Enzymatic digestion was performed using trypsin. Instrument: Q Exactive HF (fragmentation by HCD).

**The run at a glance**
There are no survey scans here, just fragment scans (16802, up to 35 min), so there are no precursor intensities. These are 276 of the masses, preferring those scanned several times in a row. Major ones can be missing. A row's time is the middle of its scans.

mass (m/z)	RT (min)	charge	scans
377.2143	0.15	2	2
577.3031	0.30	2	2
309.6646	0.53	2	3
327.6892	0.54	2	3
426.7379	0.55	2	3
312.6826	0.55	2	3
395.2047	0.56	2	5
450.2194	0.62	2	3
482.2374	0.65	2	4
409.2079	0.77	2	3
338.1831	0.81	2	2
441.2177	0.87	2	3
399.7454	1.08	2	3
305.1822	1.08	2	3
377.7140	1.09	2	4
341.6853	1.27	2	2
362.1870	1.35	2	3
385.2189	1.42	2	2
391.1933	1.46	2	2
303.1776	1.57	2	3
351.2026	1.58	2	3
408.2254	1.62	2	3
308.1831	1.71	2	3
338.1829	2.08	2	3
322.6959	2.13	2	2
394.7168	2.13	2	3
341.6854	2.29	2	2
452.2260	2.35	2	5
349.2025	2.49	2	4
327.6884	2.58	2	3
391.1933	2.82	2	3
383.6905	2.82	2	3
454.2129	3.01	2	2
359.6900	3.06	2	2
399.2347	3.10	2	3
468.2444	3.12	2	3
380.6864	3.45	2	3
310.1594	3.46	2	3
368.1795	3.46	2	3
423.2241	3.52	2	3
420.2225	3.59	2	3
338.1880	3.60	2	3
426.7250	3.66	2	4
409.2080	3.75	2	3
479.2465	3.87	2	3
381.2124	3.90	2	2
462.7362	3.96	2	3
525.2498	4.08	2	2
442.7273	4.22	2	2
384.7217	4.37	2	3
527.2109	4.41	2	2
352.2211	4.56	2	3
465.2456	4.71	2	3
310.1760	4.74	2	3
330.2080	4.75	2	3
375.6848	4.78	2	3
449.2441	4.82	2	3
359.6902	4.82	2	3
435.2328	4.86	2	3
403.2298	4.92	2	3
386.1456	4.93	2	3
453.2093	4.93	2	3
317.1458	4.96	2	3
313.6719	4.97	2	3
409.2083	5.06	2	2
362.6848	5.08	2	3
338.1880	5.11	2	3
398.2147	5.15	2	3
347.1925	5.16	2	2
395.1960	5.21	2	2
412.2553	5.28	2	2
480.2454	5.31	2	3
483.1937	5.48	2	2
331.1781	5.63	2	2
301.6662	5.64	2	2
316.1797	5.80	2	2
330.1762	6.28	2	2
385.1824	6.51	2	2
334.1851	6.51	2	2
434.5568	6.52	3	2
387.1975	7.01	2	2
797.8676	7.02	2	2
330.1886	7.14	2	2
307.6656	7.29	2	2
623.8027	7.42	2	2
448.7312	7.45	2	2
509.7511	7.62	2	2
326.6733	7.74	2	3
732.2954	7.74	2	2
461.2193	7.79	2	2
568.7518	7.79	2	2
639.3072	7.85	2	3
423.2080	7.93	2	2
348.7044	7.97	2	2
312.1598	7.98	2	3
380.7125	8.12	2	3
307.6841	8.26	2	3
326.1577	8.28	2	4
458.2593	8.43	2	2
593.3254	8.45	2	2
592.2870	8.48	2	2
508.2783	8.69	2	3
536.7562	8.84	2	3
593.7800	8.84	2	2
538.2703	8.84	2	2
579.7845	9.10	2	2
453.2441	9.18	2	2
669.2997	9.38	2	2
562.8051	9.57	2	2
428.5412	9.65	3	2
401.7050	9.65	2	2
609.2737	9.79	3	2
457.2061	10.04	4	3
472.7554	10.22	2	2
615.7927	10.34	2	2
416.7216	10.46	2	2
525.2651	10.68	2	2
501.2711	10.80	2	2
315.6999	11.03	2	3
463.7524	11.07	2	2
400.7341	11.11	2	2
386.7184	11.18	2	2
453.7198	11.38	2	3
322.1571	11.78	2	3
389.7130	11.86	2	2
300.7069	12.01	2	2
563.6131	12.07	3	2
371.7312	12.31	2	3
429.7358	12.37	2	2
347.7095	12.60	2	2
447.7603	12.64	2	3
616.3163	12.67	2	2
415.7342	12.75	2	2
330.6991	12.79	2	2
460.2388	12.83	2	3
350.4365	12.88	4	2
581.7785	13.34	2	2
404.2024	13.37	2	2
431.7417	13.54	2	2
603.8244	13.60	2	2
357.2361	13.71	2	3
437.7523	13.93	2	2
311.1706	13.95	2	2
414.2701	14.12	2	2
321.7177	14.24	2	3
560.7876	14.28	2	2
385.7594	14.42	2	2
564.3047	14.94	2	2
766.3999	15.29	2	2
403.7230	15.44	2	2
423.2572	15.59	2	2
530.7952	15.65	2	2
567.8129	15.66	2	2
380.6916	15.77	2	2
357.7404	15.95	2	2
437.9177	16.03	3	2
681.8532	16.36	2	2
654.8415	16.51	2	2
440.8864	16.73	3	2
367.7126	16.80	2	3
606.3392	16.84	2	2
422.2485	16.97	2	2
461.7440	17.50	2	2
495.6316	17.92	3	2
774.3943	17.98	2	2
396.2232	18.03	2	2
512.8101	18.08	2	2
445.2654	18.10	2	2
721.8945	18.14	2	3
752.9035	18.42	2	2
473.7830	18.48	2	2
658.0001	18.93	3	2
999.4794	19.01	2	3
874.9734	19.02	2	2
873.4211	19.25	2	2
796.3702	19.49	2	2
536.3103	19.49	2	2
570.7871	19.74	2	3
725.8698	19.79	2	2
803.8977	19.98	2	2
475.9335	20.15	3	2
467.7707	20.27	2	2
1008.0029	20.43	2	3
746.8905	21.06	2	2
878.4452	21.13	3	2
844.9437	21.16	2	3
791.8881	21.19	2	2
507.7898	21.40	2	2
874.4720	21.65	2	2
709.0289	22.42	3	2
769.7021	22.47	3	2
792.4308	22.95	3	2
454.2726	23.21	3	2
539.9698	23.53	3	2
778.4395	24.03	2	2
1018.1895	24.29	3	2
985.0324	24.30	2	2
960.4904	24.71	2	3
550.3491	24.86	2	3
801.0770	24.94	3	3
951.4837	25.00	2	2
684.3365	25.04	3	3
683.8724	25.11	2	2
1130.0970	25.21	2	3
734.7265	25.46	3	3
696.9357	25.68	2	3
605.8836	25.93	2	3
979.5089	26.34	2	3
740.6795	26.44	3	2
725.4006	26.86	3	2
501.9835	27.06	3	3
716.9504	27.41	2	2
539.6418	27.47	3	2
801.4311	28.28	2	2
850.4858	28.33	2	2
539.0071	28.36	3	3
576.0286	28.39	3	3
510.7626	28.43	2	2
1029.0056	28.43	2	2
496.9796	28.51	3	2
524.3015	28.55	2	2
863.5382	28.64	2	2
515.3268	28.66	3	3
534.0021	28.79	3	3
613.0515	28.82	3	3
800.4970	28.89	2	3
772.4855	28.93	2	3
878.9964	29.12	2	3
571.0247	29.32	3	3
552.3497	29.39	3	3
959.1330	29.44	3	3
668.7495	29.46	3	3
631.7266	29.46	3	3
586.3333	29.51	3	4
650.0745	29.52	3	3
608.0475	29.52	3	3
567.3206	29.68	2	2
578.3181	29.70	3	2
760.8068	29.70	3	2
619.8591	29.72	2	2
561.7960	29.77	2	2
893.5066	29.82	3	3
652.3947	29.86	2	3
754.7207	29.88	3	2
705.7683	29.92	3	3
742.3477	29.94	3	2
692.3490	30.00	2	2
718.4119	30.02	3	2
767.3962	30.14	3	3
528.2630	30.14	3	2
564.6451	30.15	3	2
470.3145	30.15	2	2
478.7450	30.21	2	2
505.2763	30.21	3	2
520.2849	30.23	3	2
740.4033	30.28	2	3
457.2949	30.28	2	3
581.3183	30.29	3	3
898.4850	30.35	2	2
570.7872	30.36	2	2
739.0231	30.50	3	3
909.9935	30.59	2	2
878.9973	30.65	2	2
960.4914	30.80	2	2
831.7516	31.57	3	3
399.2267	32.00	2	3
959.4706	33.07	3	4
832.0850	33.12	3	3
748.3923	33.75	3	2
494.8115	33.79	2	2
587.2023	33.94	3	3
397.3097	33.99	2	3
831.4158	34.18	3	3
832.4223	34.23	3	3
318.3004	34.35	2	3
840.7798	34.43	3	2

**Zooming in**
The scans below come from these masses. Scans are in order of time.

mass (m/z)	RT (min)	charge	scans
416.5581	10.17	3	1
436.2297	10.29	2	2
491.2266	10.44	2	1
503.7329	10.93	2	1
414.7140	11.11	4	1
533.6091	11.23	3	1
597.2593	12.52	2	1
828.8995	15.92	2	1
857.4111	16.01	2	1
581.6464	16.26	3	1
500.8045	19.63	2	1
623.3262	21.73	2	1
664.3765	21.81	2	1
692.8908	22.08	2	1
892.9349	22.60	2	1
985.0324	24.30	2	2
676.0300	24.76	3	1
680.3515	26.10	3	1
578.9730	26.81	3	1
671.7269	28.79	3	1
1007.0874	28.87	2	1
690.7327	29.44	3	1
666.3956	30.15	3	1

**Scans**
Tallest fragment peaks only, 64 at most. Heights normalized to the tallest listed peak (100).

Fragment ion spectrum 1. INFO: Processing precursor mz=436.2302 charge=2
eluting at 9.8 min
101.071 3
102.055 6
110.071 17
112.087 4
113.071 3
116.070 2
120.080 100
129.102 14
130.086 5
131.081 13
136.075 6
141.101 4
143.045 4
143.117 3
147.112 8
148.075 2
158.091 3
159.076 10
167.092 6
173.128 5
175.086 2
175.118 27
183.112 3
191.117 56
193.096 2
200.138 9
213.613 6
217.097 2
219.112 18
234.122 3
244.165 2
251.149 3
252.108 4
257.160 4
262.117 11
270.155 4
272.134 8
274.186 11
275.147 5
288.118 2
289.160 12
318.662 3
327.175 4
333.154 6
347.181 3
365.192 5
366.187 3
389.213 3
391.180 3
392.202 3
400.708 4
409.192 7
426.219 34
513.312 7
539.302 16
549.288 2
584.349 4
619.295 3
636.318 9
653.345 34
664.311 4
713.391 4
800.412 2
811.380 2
Marked peaks:
* 175.118 = y1+
* 289.160 = y2+
* 426.219 = y3+
* 539.302 = y4+
* 270.155 = y4++
* 653.345 = y5+
* 327.175 = y5++
* 800.412 = y6+
* 400.708 = y6++
* 219.112 = b2+
* 333.154 = b3+
* 158.091 = y1-NH3+
* 272.134 = y2-NH3+
* 409.192 = y3-NH3+
* 636.318 = y5-NH3+
* 318.662 = y5-NH3++
* 191.117 = a2+
* 234.122 = internal FN-CO
* 251.149 = internal IH
* 252.108 = internal HN
* 262.117 = internal FN
* 365.192 = internal NIH
* 110.071 = Imm-H
* 112.087 = Imm-R-NH3
* 120.080 = Imm-F
Top candidate: AFNIHNR
Confidence in the match: 0.99
Lower-ranked matches: none close

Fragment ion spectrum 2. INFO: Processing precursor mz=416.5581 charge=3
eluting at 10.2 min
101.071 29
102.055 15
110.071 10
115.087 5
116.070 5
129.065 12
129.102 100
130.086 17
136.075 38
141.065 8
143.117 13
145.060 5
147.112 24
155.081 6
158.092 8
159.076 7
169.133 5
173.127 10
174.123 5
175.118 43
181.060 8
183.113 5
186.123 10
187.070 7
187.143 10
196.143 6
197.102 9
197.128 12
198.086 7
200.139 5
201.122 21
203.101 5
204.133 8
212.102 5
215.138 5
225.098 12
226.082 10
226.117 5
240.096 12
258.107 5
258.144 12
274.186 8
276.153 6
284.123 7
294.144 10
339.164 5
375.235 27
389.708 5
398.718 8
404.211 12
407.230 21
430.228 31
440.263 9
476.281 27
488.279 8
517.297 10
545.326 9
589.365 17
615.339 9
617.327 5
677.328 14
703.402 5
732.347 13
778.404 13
Marked peaks:
* 147.112 = y1+
* 276.153 = y2+
* 430.228 = y4+
* 615.339 = y6+
* 778.404 = y7+
* 389.708 = y7++
* 129.102 = y1-H2O+
* 130.086 = y1-NH3+
* 258.144 = y2-H2O+
* 339.164 = b3-H2O+
* 201.122 = a2+
* 284.123 = internal PGE
* 101.071 = Imm-Q
* 102.055 = Imm-E
* 136.075 = Imm-Y
Top candidate: VEQLYGKPGEK
Confidence in the match: 0.85
Lower-ranked matches: anything else - 0.15

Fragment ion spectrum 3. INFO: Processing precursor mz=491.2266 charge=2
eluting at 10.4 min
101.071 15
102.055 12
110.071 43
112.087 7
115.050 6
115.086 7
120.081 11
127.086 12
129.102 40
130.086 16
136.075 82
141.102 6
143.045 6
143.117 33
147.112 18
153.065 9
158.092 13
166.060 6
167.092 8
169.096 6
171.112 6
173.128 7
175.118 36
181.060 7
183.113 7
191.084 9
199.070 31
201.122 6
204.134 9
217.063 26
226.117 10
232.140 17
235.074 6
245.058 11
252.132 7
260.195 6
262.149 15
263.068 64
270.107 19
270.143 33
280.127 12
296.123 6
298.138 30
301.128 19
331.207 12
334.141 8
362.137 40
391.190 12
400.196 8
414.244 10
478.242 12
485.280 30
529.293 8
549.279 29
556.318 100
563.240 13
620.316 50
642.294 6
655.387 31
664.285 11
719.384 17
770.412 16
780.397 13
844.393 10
Marked peaks:
* 175.118 = y1+
* 232.140 = y2+
* 331.207 = y3+
* 478.242 = y4+
* 549.279 = y5+
* 620.316 = y6+
* 719.384 = y7+
* 263.068 = b2+
* 362.137 = b3+
* 158.092 = y1-NH3+
* 414.244 = y4-CH4SO+
* 485.280 = y5-CH4SO+
* 556.318 = y6-CH4SO+
* 655.387 = y7-CH4SO+
* 770.412 = y8-CH4SO+
* 199.070 = b2-CH4SO+
* 245.058 = b2-H2O+
* 298.138 = b3-CH4SO+
* 235.074 = a2+
* 334.141 = a3+
* 112.087 = Imm-R-NH3
Top candidate: M[Oxidation]DVAAM[Oxidation]VGR
Confidence in the match: 0.99
Lower-ranked matches: none close

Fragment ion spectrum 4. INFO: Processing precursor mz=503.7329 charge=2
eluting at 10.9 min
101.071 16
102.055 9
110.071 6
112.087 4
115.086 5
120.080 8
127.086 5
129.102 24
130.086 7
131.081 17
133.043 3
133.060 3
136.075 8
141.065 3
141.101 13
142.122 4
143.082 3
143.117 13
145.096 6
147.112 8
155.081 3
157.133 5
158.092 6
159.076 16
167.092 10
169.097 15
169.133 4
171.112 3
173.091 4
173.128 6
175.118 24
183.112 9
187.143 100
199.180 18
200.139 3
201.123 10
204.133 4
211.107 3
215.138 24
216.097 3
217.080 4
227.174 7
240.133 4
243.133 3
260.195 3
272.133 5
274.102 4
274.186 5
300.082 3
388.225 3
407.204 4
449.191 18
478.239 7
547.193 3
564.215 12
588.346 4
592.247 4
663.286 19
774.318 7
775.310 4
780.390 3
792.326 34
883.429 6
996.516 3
Marked peaks:
* 175.118 = y1+
* 449.191 = y3+
* 564.215 = y4+
* 663.286 = y5+
* 792.326 = y6+
* 215.138 = b2+
* 158.092 = y1-NH3+
* 272.133 = y2-NH3+
* 547.193 = y4-NH3+
* 274.102 = y4-NH3++
* 774.318 = y6-H2O+
* 187.143 = a2+
* 243.133 = internal LE
* 102.055 = Imm-E
* 112.087 = Imm-R-NH3
* 133.043 = Imm-C(cam)
Top candidate: TLEVDC[Carbamidomethyl]NR
Confidence in the match: 0.99
Lower-ranked matches: none close

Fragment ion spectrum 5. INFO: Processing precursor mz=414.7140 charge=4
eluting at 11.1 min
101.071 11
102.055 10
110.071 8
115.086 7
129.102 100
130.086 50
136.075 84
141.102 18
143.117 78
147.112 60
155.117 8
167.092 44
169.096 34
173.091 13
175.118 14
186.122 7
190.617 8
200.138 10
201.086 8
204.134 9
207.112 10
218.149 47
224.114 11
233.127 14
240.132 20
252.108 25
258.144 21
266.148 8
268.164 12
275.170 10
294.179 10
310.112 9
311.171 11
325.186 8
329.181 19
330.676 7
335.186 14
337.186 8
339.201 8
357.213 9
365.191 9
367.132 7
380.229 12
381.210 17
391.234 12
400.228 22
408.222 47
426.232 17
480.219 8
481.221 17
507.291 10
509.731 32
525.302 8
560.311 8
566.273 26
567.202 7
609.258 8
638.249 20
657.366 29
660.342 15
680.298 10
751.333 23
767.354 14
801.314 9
Marked peaks:
* 147.112 = y1+
* 218.149 = y2+
* 381.210 = y3+
* 767.354 = y7+
* 481.221 = y8++
* 509.731 = y9++
* 566.273 = y10++
* 258.144 = b2+
* 426.232 = b4+
* 525.302 = b5+
* 129.102 = y1-H2O+
* 130.086 = y1-NH3+
* 200.138 = y2-H2O+
* 240.132 = b2-H2O+
* 337.186 = b3-H2O+
* 169.096 = b3-H2O++
* 408.222 = b4-H2O+
* 507.291 = b5-H2O+
* 339.201 = b7-H2O++
* 102.055 = a1+
* 173.091 = internal EA-CO
* 201.086 = internal EA
* 224.114 = internal GH[Carbamidomethyl]-CO
* 252.108 = internal GH[Carbamidomethyl]
* 268.164 = internal PAV
* 310.112 = internal H[Carbamidomethyl]D
* 365.191 = internal LGH[Carbamidomethyl]
* 367.132 = internal GH[Carbamidomethyl]D
* 480.219 = internal LGH[Carbamidomethyl]D
* 110.071 = Imm-H
* 136.075 = Imm-Y
Top candidate: EKPAVLGH[Carbamidomethyl]DEAAYAK
Confidence in the match: 0.90
Lower-ranked matches: none close

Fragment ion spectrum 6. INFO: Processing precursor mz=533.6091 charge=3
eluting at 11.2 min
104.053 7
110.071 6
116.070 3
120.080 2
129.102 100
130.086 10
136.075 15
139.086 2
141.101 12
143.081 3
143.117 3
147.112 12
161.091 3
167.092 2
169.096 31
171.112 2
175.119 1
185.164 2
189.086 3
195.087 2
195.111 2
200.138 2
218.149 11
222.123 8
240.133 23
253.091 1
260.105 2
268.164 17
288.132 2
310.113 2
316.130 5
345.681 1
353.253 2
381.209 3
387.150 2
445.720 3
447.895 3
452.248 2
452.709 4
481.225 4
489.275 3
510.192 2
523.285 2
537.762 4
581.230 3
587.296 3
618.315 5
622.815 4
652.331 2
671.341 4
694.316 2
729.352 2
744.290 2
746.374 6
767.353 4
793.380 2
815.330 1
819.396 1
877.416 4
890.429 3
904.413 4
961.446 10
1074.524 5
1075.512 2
Relative to scan 5, this peptide measures about 57.02 Da lighter. Recurring here: that scan's y1+, y2+, y3+ and y7+. Shifted by that mass, divided by the ion's charge: that scan's y8++ to 452.709, y9++ to 481.225, y10++ to 537.762.
Marked peaks:
* 147.112 = y1+
* 218.149 = y2+
* 381.209 = y3+
* 452.248 = y4+
* 523.285 = y5+
* 652.331 = y6+
* 767.353 = y7+
* 904.413 = y8+
* 452.709 = y8++
* 481.225 = y9++
* 1074.524 = y10+
* 537.762 = y10++
* 587.296 = y11++
* 622.815 = y12++
* 671.341 = y13++
* 447.895 = y13+++
* 129.102 = y1-H2O+
* 130.086 = y1-NH3+
* 200.138 = y2-H2O+
* 240.133 = b2-H2O+
* 169.096 = b3-H2O++
* 143.081 = internal AA
* 143.117 = internal AV-CO
* 167.092 = internal GH-CO
* 171.112 = internal AV
* 195.087 = internal GH
* 253.091 = internal HD
* 268.164 = internal PAV
* 310.113 = internal GHD
* 387.150 = internal DEAA
* 110.071 = Imm-H
* 136.075 = Imm-Y
Top candidate: EKPAVLGHDEAAYAK
Confidence in the match: 0.99
Lower-ranked matches: none close

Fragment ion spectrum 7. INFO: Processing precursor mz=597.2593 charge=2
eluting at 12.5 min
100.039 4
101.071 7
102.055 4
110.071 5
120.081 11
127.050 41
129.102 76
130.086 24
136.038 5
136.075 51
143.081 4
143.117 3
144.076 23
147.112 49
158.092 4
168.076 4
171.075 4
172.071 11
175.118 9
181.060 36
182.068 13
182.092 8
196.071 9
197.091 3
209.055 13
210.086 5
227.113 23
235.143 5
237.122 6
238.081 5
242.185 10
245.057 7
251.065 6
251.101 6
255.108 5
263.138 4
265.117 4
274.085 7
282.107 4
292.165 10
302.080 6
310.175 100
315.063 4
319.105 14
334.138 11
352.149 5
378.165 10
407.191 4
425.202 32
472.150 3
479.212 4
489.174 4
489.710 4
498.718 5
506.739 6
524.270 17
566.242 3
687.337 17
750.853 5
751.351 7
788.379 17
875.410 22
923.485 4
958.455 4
Marked peaks:
* 147.112 = y1+
* 310.175 = y2+
* 425.202 = y3+
* 524.270 = y4+
* 687.337 = y5+
* 788.379 = y6+
* 875.410 = y7+
* 172.071 = b1+
* 319.105 = b2+
* 129.102 = y1-H2O+
* 130.086 = y1-NH3+
* 292.165 = y2-H2O+
* 407.191 = y3-H2O+
* 255.108 = b2-CH4SO+
* 302.080 = b2-NH3+
* 489.174 = b4-H2O+
* 144.076 = a1+
* 235.143 = internal YV-CO
* 237.122 = internal TY-CO
* 263.138 = internal YV
* 265.117 = internal TY
* 334.138 = internal STY-H2O
* 352.149 = internal STY
* 378.165 = internal YVD
* 479.212 = internal TYVD
* 136.075 = Imm-Y
Top candidate: [Carbamidomethyl]-NM[Oxidation]STYVDYK
Confidence in the match: 0.90
Lower-ranked matches: none close

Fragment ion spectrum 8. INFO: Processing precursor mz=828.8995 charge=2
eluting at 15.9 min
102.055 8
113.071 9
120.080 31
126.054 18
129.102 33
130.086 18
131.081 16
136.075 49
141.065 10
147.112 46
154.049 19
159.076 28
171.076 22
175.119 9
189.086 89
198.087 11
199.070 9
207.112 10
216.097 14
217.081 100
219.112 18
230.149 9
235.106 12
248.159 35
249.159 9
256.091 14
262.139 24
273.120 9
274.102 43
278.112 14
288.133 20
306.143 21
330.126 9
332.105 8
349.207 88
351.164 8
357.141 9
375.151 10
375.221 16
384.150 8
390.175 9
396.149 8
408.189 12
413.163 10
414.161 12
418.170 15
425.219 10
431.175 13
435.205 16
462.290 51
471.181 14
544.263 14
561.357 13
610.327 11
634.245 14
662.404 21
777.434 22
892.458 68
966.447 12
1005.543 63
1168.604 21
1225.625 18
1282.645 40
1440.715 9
Marked peaks:
* 147.112 = y1+
* 248.159 = y2+
* 349.207 = y3+
* 462.290 = y4+
* 561.357 = y5+
* 662.404 = y6+
* 777.434 = y7+
* 892.458 = y8+
* 1005.543 = y9+
* 1168.604 = y10+
* 1225.625 = y11+
* 1282.645 = y12+
* 1440.715 = y14+
* 217.081 = b2+
* 274.102 = b3+
* 375.151 = b4+
* 129.102 = y1-H2O+
* 130.086 = y1-NH3+
* 230.149 = y2-H2O+
* 199.070 = b2-H2O+
* 256.091 = b3-H2O+
* 357.141 = b4-H2O+
* 414.161 = b5-H2O+
* 471.181 = b6-H2O+
* 634.245 = b7-H2O+
* 189.086 = a2+
* 131.081 = internal GT-CO
* 141.065 = internal GT-H2O
* 159.076 = internal GT
* 198.087 = internal GTG-H2O
* 216.097 = internal GTG
* 273.120 = internal GTGG
* 278.112 = internal GGY
* 332.105 = internal DDT
* 431.175 = internal DDTV
* 102.055 = Imm-E
* 136.075 = Imm-Y
Top candidate: SEGTGGYIDDTVITTK
Confidence in the match: 0.99
Lower-ranked matches: none close

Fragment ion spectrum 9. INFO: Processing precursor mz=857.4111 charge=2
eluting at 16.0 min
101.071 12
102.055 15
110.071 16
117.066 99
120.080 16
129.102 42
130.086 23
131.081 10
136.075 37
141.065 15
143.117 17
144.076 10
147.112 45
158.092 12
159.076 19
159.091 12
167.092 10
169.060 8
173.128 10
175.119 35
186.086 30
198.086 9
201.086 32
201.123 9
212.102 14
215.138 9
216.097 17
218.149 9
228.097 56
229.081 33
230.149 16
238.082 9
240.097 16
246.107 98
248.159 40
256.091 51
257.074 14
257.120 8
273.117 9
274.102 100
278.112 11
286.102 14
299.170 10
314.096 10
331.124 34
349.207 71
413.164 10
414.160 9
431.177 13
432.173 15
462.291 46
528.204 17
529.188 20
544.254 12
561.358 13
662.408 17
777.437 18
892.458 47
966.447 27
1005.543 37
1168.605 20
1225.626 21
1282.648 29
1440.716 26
Marked peaks:
* 147.112 = y1+
* 248.159 = y2+
* 349.207 = y3+
* 462.291 = y4+
* 561.358 = y5+
* 662.408 = y6+
* 777.437 = y7+
* 892.458 = y8+
* 1005.543 = y9+
* 1168.605 = y10+
* 1225.626 = y11+
* 1282.648 = y12+
* 1440.716 = y14+
* 274.102 = b2+
* 331.124 = b3+
* 432.173 = b4+
* 129.102 = y1-H2O+
* 130.086 = y1-NH3+
* 230.149 = y2-H2O+
* 256.091 = b2-H2O+
* 414.160 = b4-H2O+
* 528.204 = b6-H2O+
* 117.066 = a1+
* 246.107 = a2+
* 131.081 = internal GT-CO
* 141.065 = internal GT-H2O
* 159.076 = internal GT
* 173.128 = internal TV-CO
* 198.086 = internal GTG-H2O
* 201.123 = internal TV
* 215.138 = internal IT
* 216.097 = internal GTG
* 273.117 = internal GTGG
* 278.112 = internal GGY
* 431.177 = internal DDTV
* 102.055 = Imm-E
* 136.075 = Imm-Y
Top candidate: [Carbamidomethyl]-SEGTGGYIDDTVITTK
Confidence in the match: 0.35
Lower-ranked matches: SE[Carbamidomethyl]GTGGYIDDTVITTK - 0.30; anything else - 0.35

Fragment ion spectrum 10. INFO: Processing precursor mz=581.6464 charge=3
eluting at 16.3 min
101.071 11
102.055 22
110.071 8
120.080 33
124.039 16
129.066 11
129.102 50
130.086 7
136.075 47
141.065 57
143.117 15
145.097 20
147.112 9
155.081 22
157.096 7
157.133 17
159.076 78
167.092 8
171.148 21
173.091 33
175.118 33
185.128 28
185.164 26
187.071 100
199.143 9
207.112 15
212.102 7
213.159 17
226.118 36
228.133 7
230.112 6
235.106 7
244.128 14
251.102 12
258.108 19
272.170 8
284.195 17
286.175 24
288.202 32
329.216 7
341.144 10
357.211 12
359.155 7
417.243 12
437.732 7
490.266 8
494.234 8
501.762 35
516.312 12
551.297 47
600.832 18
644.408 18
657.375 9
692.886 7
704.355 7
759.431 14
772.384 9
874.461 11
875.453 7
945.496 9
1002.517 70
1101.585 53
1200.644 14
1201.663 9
Marked peaks:
* 175.118 = y1+
* 288.202 = y2+
* 417.243 = y3+
* 516.312 = y4+
* 644.408 = y5+
* 759.431 = y6+
* 874.461 = y7+
* 437.732 = y7++
* 945.496 = y8+
* 1002.517 = y9+
* 501.762 = y9++
* 1101.585 = y10+
* 551.297 = y10++
* 1200.644 = y11+
* 600.832 = y11++
* 657.375 = y12++
* 692.886 = y13++
* 187.071 = b2+
* 258.108 = b3+
* 359.155 = b4+
* 341.144 = b4-H2O+
* 159.076 = a2+
* 230.112 = a3+
* 101.071 = internal GA-CO
* 129.066 = internal GA
* 129.102 = internal VG-CO
* 145.097 = internal AT-CO
* 155.081 = internal AT-H2O
* 157.096 = internal VG
* 157.133 = internal AL-CO
* 171.148 = internal VV-CO
* 173.091 = internal AT
* 185.128 = internal AL
* 185.164 = internal LV-CO
* 199.143 = internal VV
* 213.159 = internal LV
* 228.133 = internal VGA
* 244.128 = internal DK
* 284.195 = internal ALV
* 286.175 = internal TAL
* 357.211 = internal KVE
* 102.055 = Imm-E
Top candidate: GEATALVVGADDKVELR
Confidence in the match: 0.99
Lower-ranked matches: none close

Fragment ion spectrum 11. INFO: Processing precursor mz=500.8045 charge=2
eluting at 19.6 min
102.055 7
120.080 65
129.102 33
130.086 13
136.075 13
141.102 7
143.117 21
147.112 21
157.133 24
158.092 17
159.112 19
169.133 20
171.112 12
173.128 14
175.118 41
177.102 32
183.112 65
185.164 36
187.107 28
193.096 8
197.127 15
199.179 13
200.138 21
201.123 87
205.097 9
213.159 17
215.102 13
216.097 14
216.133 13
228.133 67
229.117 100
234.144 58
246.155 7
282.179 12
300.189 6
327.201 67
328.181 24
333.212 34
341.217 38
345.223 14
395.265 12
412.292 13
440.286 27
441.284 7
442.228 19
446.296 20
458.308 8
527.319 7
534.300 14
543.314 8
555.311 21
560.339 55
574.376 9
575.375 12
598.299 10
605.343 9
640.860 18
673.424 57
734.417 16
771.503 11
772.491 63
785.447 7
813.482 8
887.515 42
Marked peaks:
* 147.112 = y1+
* 234.144 = y2+
* 333.212 = y3+
* 446.296 = y4+
* 560.339 = y5+
* 673.424 = y6+
* 772.491 = y7+
* 887.515 = y8+
* 229.117 = b2+
* 328.181 = b3+
* 555.311 = b5+
* 129.102 = y1-H2O+
* 130.086 = y1-NH3+
* 216.133 = y2-H2O+
* 543.314 = y5-NH3+
* 201.123 = a2+
* 300.189 = a3+
* 527.319 = a5+
* 327.201 = internal VIN
* 341.217 = internal INL
* 440.286 = internal VINL
* 442.228 = internal DVIN
Top candidate: LDVINLVSK
Confidence in the match: 0.99
Lower-ranked matches: none close

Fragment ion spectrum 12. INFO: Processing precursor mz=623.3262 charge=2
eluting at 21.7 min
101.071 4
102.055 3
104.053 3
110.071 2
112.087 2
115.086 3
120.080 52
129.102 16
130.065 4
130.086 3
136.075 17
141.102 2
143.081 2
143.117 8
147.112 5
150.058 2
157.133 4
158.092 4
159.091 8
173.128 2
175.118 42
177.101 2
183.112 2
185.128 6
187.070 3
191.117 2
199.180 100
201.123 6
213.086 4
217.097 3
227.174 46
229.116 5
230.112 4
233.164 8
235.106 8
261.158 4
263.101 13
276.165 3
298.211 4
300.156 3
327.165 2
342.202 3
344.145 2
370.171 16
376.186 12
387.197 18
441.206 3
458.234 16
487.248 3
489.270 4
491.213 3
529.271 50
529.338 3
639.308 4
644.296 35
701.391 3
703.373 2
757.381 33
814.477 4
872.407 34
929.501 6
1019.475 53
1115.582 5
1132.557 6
Marked peaks:
* 175.118 = y1+
* 387.197 = y3+
* 458.234 = y4+
* 529.271 = y5+
* 644.296 = y6+
* 757.381 = y7+
* 872.407 = y8+
* 1019.475 = y9+
* 1132.557 = y10+
* 227.174 = b2+
* 489.270 = b4+
* 158.092 = y1-NH3+
* 370.171 = y3-NH3+
* 441.206 = y4-NH3+
* 199.180 = a2+
* 115.086 = internal AA-CO
* 143.081 = internal AA
* 187.070 = internal DA
* 201.123 = internal DL-CO
* 213.086 = internal PD
* 229.116 = internal DL
* 233.164 = internal LF-CO
* 235.106 = internal FD-CO
* 261.158 = internal LF
* 263.101 = internal FD
* 300.156 = internal LDA
* 344.145 = internal DLD
* 376.186 = internal LFD
* 491.213 = internal FDLD
* 112.087 = Imm-R-NH3
* 120.080 = Imm-F
Top candidate: LLFDLDAAPDR
Confidence in the match: 0.99
Lower-ranked matches: none close

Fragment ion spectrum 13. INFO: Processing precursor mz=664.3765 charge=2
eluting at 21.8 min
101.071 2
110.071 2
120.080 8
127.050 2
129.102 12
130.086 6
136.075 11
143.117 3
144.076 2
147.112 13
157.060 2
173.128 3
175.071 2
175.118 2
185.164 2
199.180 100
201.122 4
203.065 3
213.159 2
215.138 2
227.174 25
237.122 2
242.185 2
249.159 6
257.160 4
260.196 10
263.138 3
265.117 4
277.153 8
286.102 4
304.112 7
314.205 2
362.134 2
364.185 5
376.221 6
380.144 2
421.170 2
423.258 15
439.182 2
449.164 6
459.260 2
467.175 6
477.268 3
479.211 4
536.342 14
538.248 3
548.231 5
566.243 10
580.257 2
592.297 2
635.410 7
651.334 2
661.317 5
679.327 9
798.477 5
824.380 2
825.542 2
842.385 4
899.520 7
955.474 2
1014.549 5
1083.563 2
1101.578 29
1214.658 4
Marked peaks:
* 147.112 = y1+
* 260.196 = y2+
* 423.258 = y3+
* 536.342 = y4+
* 635.410 = y5+
* 798.477 = y6+
* 899.520 = y7+
* 1014.549 = y8+
* 1101.578 = y9+
* 1214.658 = y10+
* 227.174 = b2+
* 314.205 = b3+
* 129.102 = y1-H2O+
* 130.086 = y1-NH3+
* 242.185 = y2-H2O+
* 1083.563 = y9-H2O+
* 199.180 = a2+
* 173.128 = internal LS-CO
* 175.071 = internal SD-CO
* 185.164 = internal VL-CO
* 201.122 = internal LS
* 203.065 = internal SD
* 213.159 = internal VL
* 237.122 = internal TY-CO
* 249.159 = internal LY-CO
* 263.138 = internal YV
* 265.117 = internal TY
* 277.153 = internal LY
* 286.102 = internal SDT-H2O
* 304.112 = internal SDT
* 362.134 = internal DTY-H2O
* 364.185 = internal TYV
* 376.221 = internal YVL
* 380.144 = internal DTY
* 467.175 = internal SDTY
* 477.268 = internal TYVL
* 479.211 = internal DTYV
* 136.075 = Imm-Y
Top candidate: LLSDTYVLYLK
Confidence in the match: 0.99
Lower-ranked matches: none close

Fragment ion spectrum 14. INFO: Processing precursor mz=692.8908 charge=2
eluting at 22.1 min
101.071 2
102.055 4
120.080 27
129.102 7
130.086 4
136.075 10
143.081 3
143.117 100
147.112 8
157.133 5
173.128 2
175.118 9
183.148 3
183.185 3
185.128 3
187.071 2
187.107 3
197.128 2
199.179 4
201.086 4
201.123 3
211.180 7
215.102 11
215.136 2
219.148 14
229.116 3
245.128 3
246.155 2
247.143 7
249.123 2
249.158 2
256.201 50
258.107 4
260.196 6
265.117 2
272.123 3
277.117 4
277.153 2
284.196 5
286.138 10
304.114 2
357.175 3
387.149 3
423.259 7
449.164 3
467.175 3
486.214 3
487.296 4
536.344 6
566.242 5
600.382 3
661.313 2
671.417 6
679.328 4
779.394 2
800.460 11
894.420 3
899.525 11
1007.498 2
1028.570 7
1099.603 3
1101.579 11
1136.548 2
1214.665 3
Compared with scan 13, this peptide measures about 57.03 Da heavier. Shared peaks include that scan's y1+, y2+, y3+, y4+, y7+, y9+ and y10+. Shifted by that mass: scan 13's b2+ to 284.196.
Marked peaks:
* 147.112 = y1+
* 260.196 = y2+
* 423.259 = y3+
* 536.344 = y4+
* 899.525 = y7+
* 1101.579 = y9+
* 1214.665 = y10+
* 284.196 = b2+
* 129.102 = y1-H2O+
* 130.086 = y1-NH3+
* 143.117 = a1+
* 256.201 = a2+
* 173.128 = internal LS-CO
* 201.123 = internal LS
* 249.158 = internal LY-CO
* 265.117 = internal TY
* 277.153 = internal LY
* 304.114 = internal SDT
* 467.175 = internal SDTY
* 136.075 = Imm-Y
Top candidate: [Carbamidomethyl]-LLSDTYVLYLK
Confidence in the match: 0.90
Lower-ranked matches: none close

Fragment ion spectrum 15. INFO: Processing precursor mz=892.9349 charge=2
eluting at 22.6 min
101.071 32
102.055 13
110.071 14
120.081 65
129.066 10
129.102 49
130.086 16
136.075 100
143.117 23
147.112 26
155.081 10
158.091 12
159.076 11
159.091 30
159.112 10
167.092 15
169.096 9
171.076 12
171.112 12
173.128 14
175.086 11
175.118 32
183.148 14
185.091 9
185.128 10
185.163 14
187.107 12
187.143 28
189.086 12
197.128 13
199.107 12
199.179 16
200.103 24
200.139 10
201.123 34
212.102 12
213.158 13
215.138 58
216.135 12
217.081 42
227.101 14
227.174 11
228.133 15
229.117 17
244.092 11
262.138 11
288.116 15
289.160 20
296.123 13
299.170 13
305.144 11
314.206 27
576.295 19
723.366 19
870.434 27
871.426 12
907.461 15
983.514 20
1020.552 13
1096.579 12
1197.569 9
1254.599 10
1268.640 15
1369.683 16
Marked peaks:
* 147.112 = y1+
* 576.295 = y6+
* 723.366 = y7+
* 870.434 = y8+
* 983.514 = y9+
* 1096.579 = y10+
* 1268.640 = y12+
* 1369.683 = y13+
* 217.081 = b2+
* 288.116 = b3+
* 129.102 = y1-H2O+
* 130.086 = y1-NH3+
* 189.086 = a2+
* 244.092 = internal GAD
* 101.071 = Imm-Q
* 120.081 = Imm-F
Top candidate: TDAQTGDILFFGADSVK
Confidence in the match: 0.99
Lower-ranked matches: none close

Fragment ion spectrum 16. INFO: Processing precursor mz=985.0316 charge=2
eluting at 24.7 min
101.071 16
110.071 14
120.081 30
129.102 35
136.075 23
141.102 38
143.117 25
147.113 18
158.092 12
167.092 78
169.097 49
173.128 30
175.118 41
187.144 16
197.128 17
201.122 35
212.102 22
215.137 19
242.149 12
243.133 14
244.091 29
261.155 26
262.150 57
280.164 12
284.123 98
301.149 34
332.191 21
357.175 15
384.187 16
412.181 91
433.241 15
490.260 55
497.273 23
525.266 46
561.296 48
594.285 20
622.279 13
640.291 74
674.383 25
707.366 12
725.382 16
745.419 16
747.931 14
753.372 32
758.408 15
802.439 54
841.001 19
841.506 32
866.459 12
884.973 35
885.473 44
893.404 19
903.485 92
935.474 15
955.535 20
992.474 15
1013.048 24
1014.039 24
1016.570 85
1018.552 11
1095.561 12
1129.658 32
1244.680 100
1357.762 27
Marked peaks:
* 147.113 = y1+
* 261.155 = y2+
* 332.191 = y3+
* 433.241 = y4+
* 490.260 = y5+
* 561.296 = y6+
* 674.383 = y7+
* 745.419 = y8+
* 802.439 = y9+
* 903.485 = y10+
* 1016.570 = y11+
* 1129.658 = y12+
* 1244.680 = y13+
* 1357.762 = y14+
* 884.973 = y18++
* 201.122 = b2+
* 725.382 = b7+
* 129.102 = y1-H2O+
* 885.473 = y10-H2O+
* 280.164 = b3-H2O+
* 594.285 = b6-H2O+
* 707.366 = b7-H2O+
* 935.474 = b9-H2O+
* 173.128 = a2+
* 141.102 = internal PA-CO
* 169.097 = internal PA
* 187.144 = internal IT-CO
* 197.128 = internal IT-H2O
* 215.137 = internal IT
* 242.149 = internal QI
* 244.091 = internal DQ
* 284.123 = internal PAD
* 301.149 = internal AGTA
* 357.175 = internal DQI
* 412.181 = internal PADQ
* 525.266 = internal PADQI
* 640.291 = internal PADQID
* 101.071 = Imm-Q
Top candidate: VTPADQIDIITGALAGTANK
Confidence in the match: 0.99
Lower-ranked matches: none close

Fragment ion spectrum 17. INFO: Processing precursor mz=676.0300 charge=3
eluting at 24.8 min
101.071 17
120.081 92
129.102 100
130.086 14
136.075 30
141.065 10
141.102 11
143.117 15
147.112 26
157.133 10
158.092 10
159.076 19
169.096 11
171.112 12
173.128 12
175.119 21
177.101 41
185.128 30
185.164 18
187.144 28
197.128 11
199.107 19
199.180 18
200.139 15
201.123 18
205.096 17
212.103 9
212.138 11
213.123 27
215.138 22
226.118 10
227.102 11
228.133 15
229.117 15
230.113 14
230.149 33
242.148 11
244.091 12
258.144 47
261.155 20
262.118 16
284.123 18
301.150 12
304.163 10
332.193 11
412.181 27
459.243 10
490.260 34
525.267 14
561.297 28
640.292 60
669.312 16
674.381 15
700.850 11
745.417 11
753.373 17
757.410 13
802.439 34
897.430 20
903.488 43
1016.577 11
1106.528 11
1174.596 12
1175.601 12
Against scan 16, this peptide measures about 57.02 Da heavier. The peaks in common include that scan's y3+, y5+, y6+, y7+, y8+, y9+, y10+ and y11+. Shifted by that mass: that scan's b2+ to 258.144.
Marked peaks:
* 147.112 = y1+
* 261.155 = y2+
* 332.193 = y3+
* 490.260 = y5+
* 561.297 = y6+
* 674.381 = y7+
* 745.417 = y8+
* 802.439 = y9+
* 903.488 = y10+
* 1016.577 = y11+
* 258.144 = b2+
* 669.312 = b6+
* 897.430 = b8+
* 130.086 = y1-NH3+
* 129.102 = a1+
* 230.149 = a2+
* 212.103 = internal TGA-H2O
* 230.113 = internal TGA
* 242.148 = internal GAL
* 284.123 = internal PAD
* 301.150 = internal AGTA
* 412.181 = internal PADQ
* 525.267 = internal PADQI
* 640.292 = internal PADQID
* 101.071 = Imm-Q
Top candidate: [Carbamidomethyl]-VTPADQIDIITGALAGTANK
Confidence in the match: 0.70
Lower-ranked matches: anything else - 0.30

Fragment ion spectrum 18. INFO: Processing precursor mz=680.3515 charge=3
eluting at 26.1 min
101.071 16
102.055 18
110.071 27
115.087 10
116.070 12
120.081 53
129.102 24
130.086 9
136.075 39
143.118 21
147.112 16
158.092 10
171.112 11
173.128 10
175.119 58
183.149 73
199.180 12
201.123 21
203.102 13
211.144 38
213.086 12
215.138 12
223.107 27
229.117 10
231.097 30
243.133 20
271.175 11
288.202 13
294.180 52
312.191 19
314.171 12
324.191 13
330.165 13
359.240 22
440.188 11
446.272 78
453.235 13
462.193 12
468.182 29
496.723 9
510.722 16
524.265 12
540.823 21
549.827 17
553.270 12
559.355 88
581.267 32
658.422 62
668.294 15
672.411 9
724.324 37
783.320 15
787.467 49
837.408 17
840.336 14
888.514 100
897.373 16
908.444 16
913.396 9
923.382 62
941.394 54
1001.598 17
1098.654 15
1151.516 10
Marked peaks:
* 175.119 = y1+
* 288.202 = y2+
* 359.240 = y3+
* 446.272 = y4+
* 559.355 = y5+
* 658.422 = y6+
* 787.467 = y7+
* 888.514 = y8+
* 1001.598 = y9+
* 1098.654 = y10+
* 549.827 = y10++
* 468.182 = b4+
* 581.267 = b5+
* 668.294 = b6+
* 783.320 = b7+
* 941.394 = b9+
* 158.092 = y1-NH3+
* 271.175 = y2-NH3+
* 540.823 = y10-H2O++
* 923.382 = b9-H2O+
* 462.193 = b9-H2O++
* 510.722 = b10-H2O++
* 440.188 = a4+
* 553.270 = a5+
* 913.396 = a9+
* 173.128 = internal LS-CO
* 183.149 = internal PL-CO
* 201.123 = internal LS
* 203.102 = internal TE-CO
* 211.144 = internal PL
* 213.086 = internal TE-H2O
* 215.138 = internal LT
* 229.117 = internal EV
* 231.097 = internal TE
* 294.180 = internal TPL-H2O
* 312.191 = internal TPL
* 330.165 = internal TEV
* 101.071 = Imm-Q
* 102.055 = Imm-E
* 110.071 = Imm-H
Top candidate: DSQHLSDGTPLTEVLSALR
Confidence in the match: 0.99
Lower-ranked matches: none close

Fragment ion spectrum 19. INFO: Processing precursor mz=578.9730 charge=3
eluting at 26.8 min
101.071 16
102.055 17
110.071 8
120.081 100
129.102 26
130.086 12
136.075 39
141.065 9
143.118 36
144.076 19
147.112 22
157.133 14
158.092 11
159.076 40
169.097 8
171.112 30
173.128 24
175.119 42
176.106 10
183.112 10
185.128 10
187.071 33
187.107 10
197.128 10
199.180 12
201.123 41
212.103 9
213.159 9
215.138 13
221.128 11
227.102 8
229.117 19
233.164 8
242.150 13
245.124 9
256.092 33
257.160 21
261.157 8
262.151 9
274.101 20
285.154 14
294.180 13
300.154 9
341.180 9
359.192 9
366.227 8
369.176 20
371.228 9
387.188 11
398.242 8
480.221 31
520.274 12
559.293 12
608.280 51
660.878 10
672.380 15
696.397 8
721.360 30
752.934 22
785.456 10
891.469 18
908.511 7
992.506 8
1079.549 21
Marked peaks:
* 175.119 = y1+
* 262.151 = y2+
* 480.221 = y4+
* 608.280 = y5+
* 721.360 = y6+
* 891.469 = y8+
* 1079.549 = y10+
* 187.071 = b2+
* 274.101 = b3+
* 387.188 = b4+
* 158.092 = y1-NH3+
* 245.124 = y2-NH3+
* 256.092 = b3-H2O+
* 369.176 = b4-H2O+
* 159.076 = a2+
* 359.192 = a4+
* 371.228 = internal ASLV
* 101.071 = Imm-Q
Top candidate: DASLVAVSTGLLQSMSR
Confidence in the match: 0.99
Lower-ranked matches: none close

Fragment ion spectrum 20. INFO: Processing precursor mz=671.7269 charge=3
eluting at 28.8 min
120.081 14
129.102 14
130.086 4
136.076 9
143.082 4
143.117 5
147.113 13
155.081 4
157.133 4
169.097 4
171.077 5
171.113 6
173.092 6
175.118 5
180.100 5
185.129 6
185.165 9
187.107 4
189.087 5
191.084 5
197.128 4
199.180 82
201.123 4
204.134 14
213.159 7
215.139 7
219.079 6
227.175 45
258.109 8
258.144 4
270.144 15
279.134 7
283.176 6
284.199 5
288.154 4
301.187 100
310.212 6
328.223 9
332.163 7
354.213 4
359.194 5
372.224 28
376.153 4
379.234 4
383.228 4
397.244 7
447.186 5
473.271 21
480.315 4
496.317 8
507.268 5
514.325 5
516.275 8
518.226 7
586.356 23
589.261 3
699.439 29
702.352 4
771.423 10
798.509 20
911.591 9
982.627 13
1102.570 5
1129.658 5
Marked peaks:
* 147.113 = y1+
* 204.134 = y2+
* 301.187 = y3+
* 372.224 = y4+
* 473.271 = y5+
* 586.356 = y6+
* 699.439 = y7+
* 798.509 = y8+
* 911.591 = y9+
* 982.627 = y10+
* 1129.658 = y11+
* 227.175 = b2+
* 328.223 = b3+
* 514.325 = b5+
* 771.423 = b8+
* 1102.570 = b11+
* 129.102 = y1-H2O+
* 130.086 = y1-NH3+
* 187.107 = y2-NH3+
* 283.176 = y3-H2O+
* 354.213 = y4-H2O+
* 310.212 = b3-H2O+
* 397.244 = b4-H2O+
* 496.317 = b5-H2O+
* 199.180 = a2+
* 143.082 = internal AA
* 143.117 = internal VA-CO
* 155.081 = internal PG
* 157.133 = internal AL-CO
* 169.097 = internal AP
* 171.077 = internal TS-H2O
* 171.113 = internal VA
* 173.092 = internal TA
* 185.129 = internal AL
* 185.165 = internal LV-CO
* 189.087 = internal TS
* 191.084 = internal M[Oxidation]A-CO
* 197.128 = internal IT-H2O
* 213.159 = internal LV
* 215.139 = internal IT
* 219.079 = internal M[Oxidation]A
* 258.109 = internal AAD
* 258.144 = internal SVA
* 270.144 = internal TAP
* 284.199 = internal ALV
* 288.154 = internal TSV
* 332.163 = internal IM[Oxidation]A
* 359.194 = internal TSVA
* 376.153 = internal DIM[Oxidation]
* 383.228 = internal LTAP
Top candidate: IITSVAADIM[Oxidation]ALVLLTAPGK
Confidence in the match: 0.99
Lower-ranked matches: none close

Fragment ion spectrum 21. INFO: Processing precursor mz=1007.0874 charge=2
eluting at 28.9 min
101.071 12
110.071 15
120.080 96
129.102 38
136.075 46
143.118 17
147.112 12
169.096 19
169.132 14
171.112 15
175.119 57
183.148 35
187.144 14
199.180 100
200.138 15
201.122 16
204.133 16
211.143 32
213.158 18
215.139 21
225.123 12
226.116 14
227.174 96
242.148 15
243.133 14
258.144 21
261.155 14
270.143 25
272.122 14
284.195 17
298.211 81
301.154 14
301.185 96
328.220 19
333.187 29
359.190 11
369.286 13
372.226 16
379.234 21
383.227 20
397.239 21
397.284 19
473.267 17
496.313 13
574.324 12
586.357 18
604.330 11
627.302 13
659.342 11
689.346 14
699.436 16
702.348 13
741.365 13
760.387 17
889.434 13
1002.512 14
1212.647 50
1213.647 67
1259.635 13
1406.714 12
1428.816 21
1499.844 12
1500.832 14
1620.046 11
The same neutral mass as scan 20, at another charge and at about the same time. Shared peaks include that scan's b3+, y1+, y2+, y3+, y4+, y5+, y6+ and y7+.
Marked peaks:
* 147.112 = y1+
* 204.133 = y2+
* 301.185 = y3+
* 372.226 = y4+
* 473.267 = y5+
* 586.357 = y6+
* 699.436 = y7+
* 1428.816 = y14+
* 1499.844 = y15+
* 227.174 = b2+
* 328.220 = b3+
* 129.102 = y1-H2O+
* 397.239 = b4-H2O+
* 496.313 = b5-H2O+
* 199.180 = a2+
* 226.116 = internal APG
* 242.148 = internal VAA
* 258.144 = internal SVA
* 270.143 = internal TAP
* 284.195 = internal ALV
* 359.190 = internal TSVA
* 383.227 = internal LTAP
Top candidate: IITSVAADIM[Oxidation]ALVLLTAPGK
Confidence in the match: 0.99
Lower-ranked matches: none close

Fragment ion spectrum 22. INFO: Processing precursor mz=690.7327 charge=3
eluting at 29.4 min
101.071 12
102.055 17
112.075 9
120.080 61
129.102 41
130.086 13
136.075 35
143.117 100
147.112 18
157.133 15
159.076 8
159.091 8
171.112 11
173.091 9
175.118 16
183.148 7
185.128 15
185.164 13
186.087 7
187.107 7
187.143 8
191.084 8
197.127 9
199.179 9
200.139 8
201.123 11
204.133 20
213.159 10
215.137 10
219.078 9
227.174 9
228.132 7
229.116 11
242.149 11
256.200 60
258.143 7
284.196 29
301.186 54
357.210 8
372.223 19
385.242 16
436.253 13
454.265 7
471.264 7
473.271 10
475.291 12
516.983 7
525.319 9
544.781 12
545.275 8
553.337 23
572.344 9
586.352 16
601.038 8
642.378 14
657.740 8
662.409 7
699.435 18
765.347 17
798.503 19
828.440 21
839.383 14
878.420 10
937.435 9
Relative to scan 21, this peptide measures about 57.02 Da heavier. The peaks in common include that scan's y1+, y2+, y3+, y4+, y5+, y6+ and y7+. Moved by the same mass: that scan's b2+ to 284.196, b3+ to 385.242.
Marked peaks:
* 147.112 = y1+
* 204.133 = y2+
* 301.186 = y3+
* 372.223 = y4+
* 473.271 = y5+
* 586.352 = y6+
* 699.435 = y7+
* 798.503 = y8+
* 171.112 = b1+
* 284.196 = b2+
* 385.242 = b3+
* 642.378 = b6+
* 828.440 = b8+
* 129.102 = y1-H2O+
* 130.086 = y1-NH3+
* 187.107 = y2-NH3+
* 228.132 = y5-H2O++
* 454.265 = b4-H2O+
* 143.117 = a1+
* 256.200 = a2+
* 157.133 = internal AL-CO
* 173.091 = internal TA
* 185.128 = internal AL
* 185.164 = internal LV-CO
* 187.143 = internal IT-CO
* 191.084 = internal M[Oxidation]A-CO
* 197.127 = internal IT-H2O
* 199.179 = internal LL-CO
* 201.123 = internal DI-CO
* 213.159 = internal LV
* 215.137 = internal IT
* 219.078 = internal M[Oxidation]A
* 227.174 = internal LL
* 229.116 = internal DI
* 242.149 = internal VAA
* 258.143 = internal SVA
Top candidate: [Carbamidomethyl]-IITSVAADIM[Oxidation]ALVLLTAPGK
Confidence in the match: 0.85
Lower-ranked matches: anything else - 0.15

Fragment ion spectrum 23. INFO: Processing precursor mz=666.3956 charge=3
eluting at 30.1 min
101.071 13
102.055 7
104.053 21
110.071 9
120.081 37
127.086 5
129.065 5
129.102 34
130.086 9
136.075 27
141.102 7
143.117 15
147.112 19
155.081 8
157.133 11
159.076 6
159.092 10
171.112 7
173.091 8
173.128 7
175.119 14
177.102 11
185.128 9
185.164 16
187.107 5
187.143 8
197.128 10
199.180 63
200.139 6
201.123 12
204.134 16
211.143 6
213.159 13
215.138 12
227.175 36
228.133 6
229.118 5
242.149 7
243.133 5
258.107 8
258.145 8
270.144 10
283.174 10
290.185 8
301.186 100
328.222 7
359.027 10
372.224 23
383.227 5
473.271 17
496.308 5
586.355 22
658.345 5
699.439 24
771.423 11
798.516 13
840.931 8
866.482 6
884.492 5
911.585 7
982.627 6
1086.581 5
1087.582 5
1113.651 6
Compared with scan 20, the neutral mass is about 15.99 Da lighter. The peaks in common include that scan's y3+, y4+, y5+, y6+, y7+, y8+, y9+ and y10+. Shifted by that mass: that scan's b11+ to 1086.581.
Marked peaks:
* 147.112 = y1+
* 204.134 = y2+
* 301.186 = y3+
* 372.224 = y4+
* 473.271 = y5+
* 586.355 = y6+
* 699.439 = y7+
* 798.516 = y8+
* 911.585 = y9+
* 982.627 = y10+
* 227.175 = b2+
* 328.222 = b3+
* 771.423 = b8+
* 1086.581 = b11+
* 129.102 = y1-H2O+
* 130.086 = y1-NH3+
* 187.107 = y2-NH3+
* 283.174 = y3-H2O+
* 228.133 = y5-H2O++
* 496.308 = b5-H2O+
* 199.180 = a2+
* 127.086 = internal PG-CO
* 143.117 = internal VA-CO
* 155.081 = internal PG
* 157.133 = internal AL-CO
* 171.112 = internal VA
* 173.091 = internal TA
* 185.128 = internal AL
* 185.164 = internal LV-CO
* 187.143 = internal IT-CO
* 197.128 = internal IT-H2O
* 201.123 = internal DI-CO
* 213.159 = internal LV
* 215.138 = internal IT
* 229.118 = internal DI
* 242.149 = internal VAA
* 258.107 = internal AAD
* 258.145 = internal SVA
* 270.144 = internal TAP
* 383.227 = internal LTAP
* 104.053 = Imm-M
* 1087.582 = b11+ isotope
Top candidate: IITSVAADIMALVLLTAPGK
Confidence in the match: 0.99
Lower-ranked matches: none close

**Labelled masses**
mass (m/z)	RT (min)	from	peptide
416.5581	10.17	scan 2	VEQLYGKPGEK
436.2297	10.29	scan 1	AFNIHNR
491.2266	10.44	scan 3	M[Oxidation]DVAAM[Oxidation]VGR
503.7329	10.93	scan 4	TLEVDC[Carbamidomethyl]NR
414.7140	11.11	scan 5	EKPAVLGH[Carbamidomethyl]DEAAYAK
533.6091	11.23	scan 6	EKPAVLGHDEAAYAK
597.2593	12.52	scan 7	[Carbamidomethyl]-NM[Oxidation]STYVDYK
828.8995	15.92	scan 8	SEGTGGYIDDTVITTK
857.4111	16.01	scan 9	[Carbamidomethyl]-SEGTGGYIDDTVITTK (only a guess)
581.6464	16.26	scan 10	GEATALVVGADDKVELR
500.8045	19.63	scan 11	LDVINLVSK
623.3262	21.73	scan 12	LLFDLDAAPDR
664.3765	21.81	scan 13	LLSDTYVLYLK
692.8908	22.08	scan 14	[Carbamidomethyl]-LLSDTYVLYLK
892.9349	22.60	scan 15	TDAQTGDILFFGADSVK
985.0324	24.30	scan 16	VTPADQIDIITGALAGTANK
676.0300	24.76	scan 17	[Carbamidomethyl]-VTPADQIDIITGALAGTANK (uncertain)
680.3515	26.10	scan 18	DSQHLSDGTPLTEVLSALR
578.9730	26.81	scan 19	DASLVAVSTGLLQSMSR
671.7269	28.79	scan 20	IITSVAADIM[Oxidation]ALVLLTAPGK
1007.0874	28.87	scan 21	IITSVAADIM[Oxidation]ALVLLTAPGK
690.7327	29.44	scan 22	[Carbamidomethyl]-IITSVAADIM[Oxidation]ALVLLTAPGK
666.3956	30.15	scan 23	IITSVAADIMALVLLTAPGK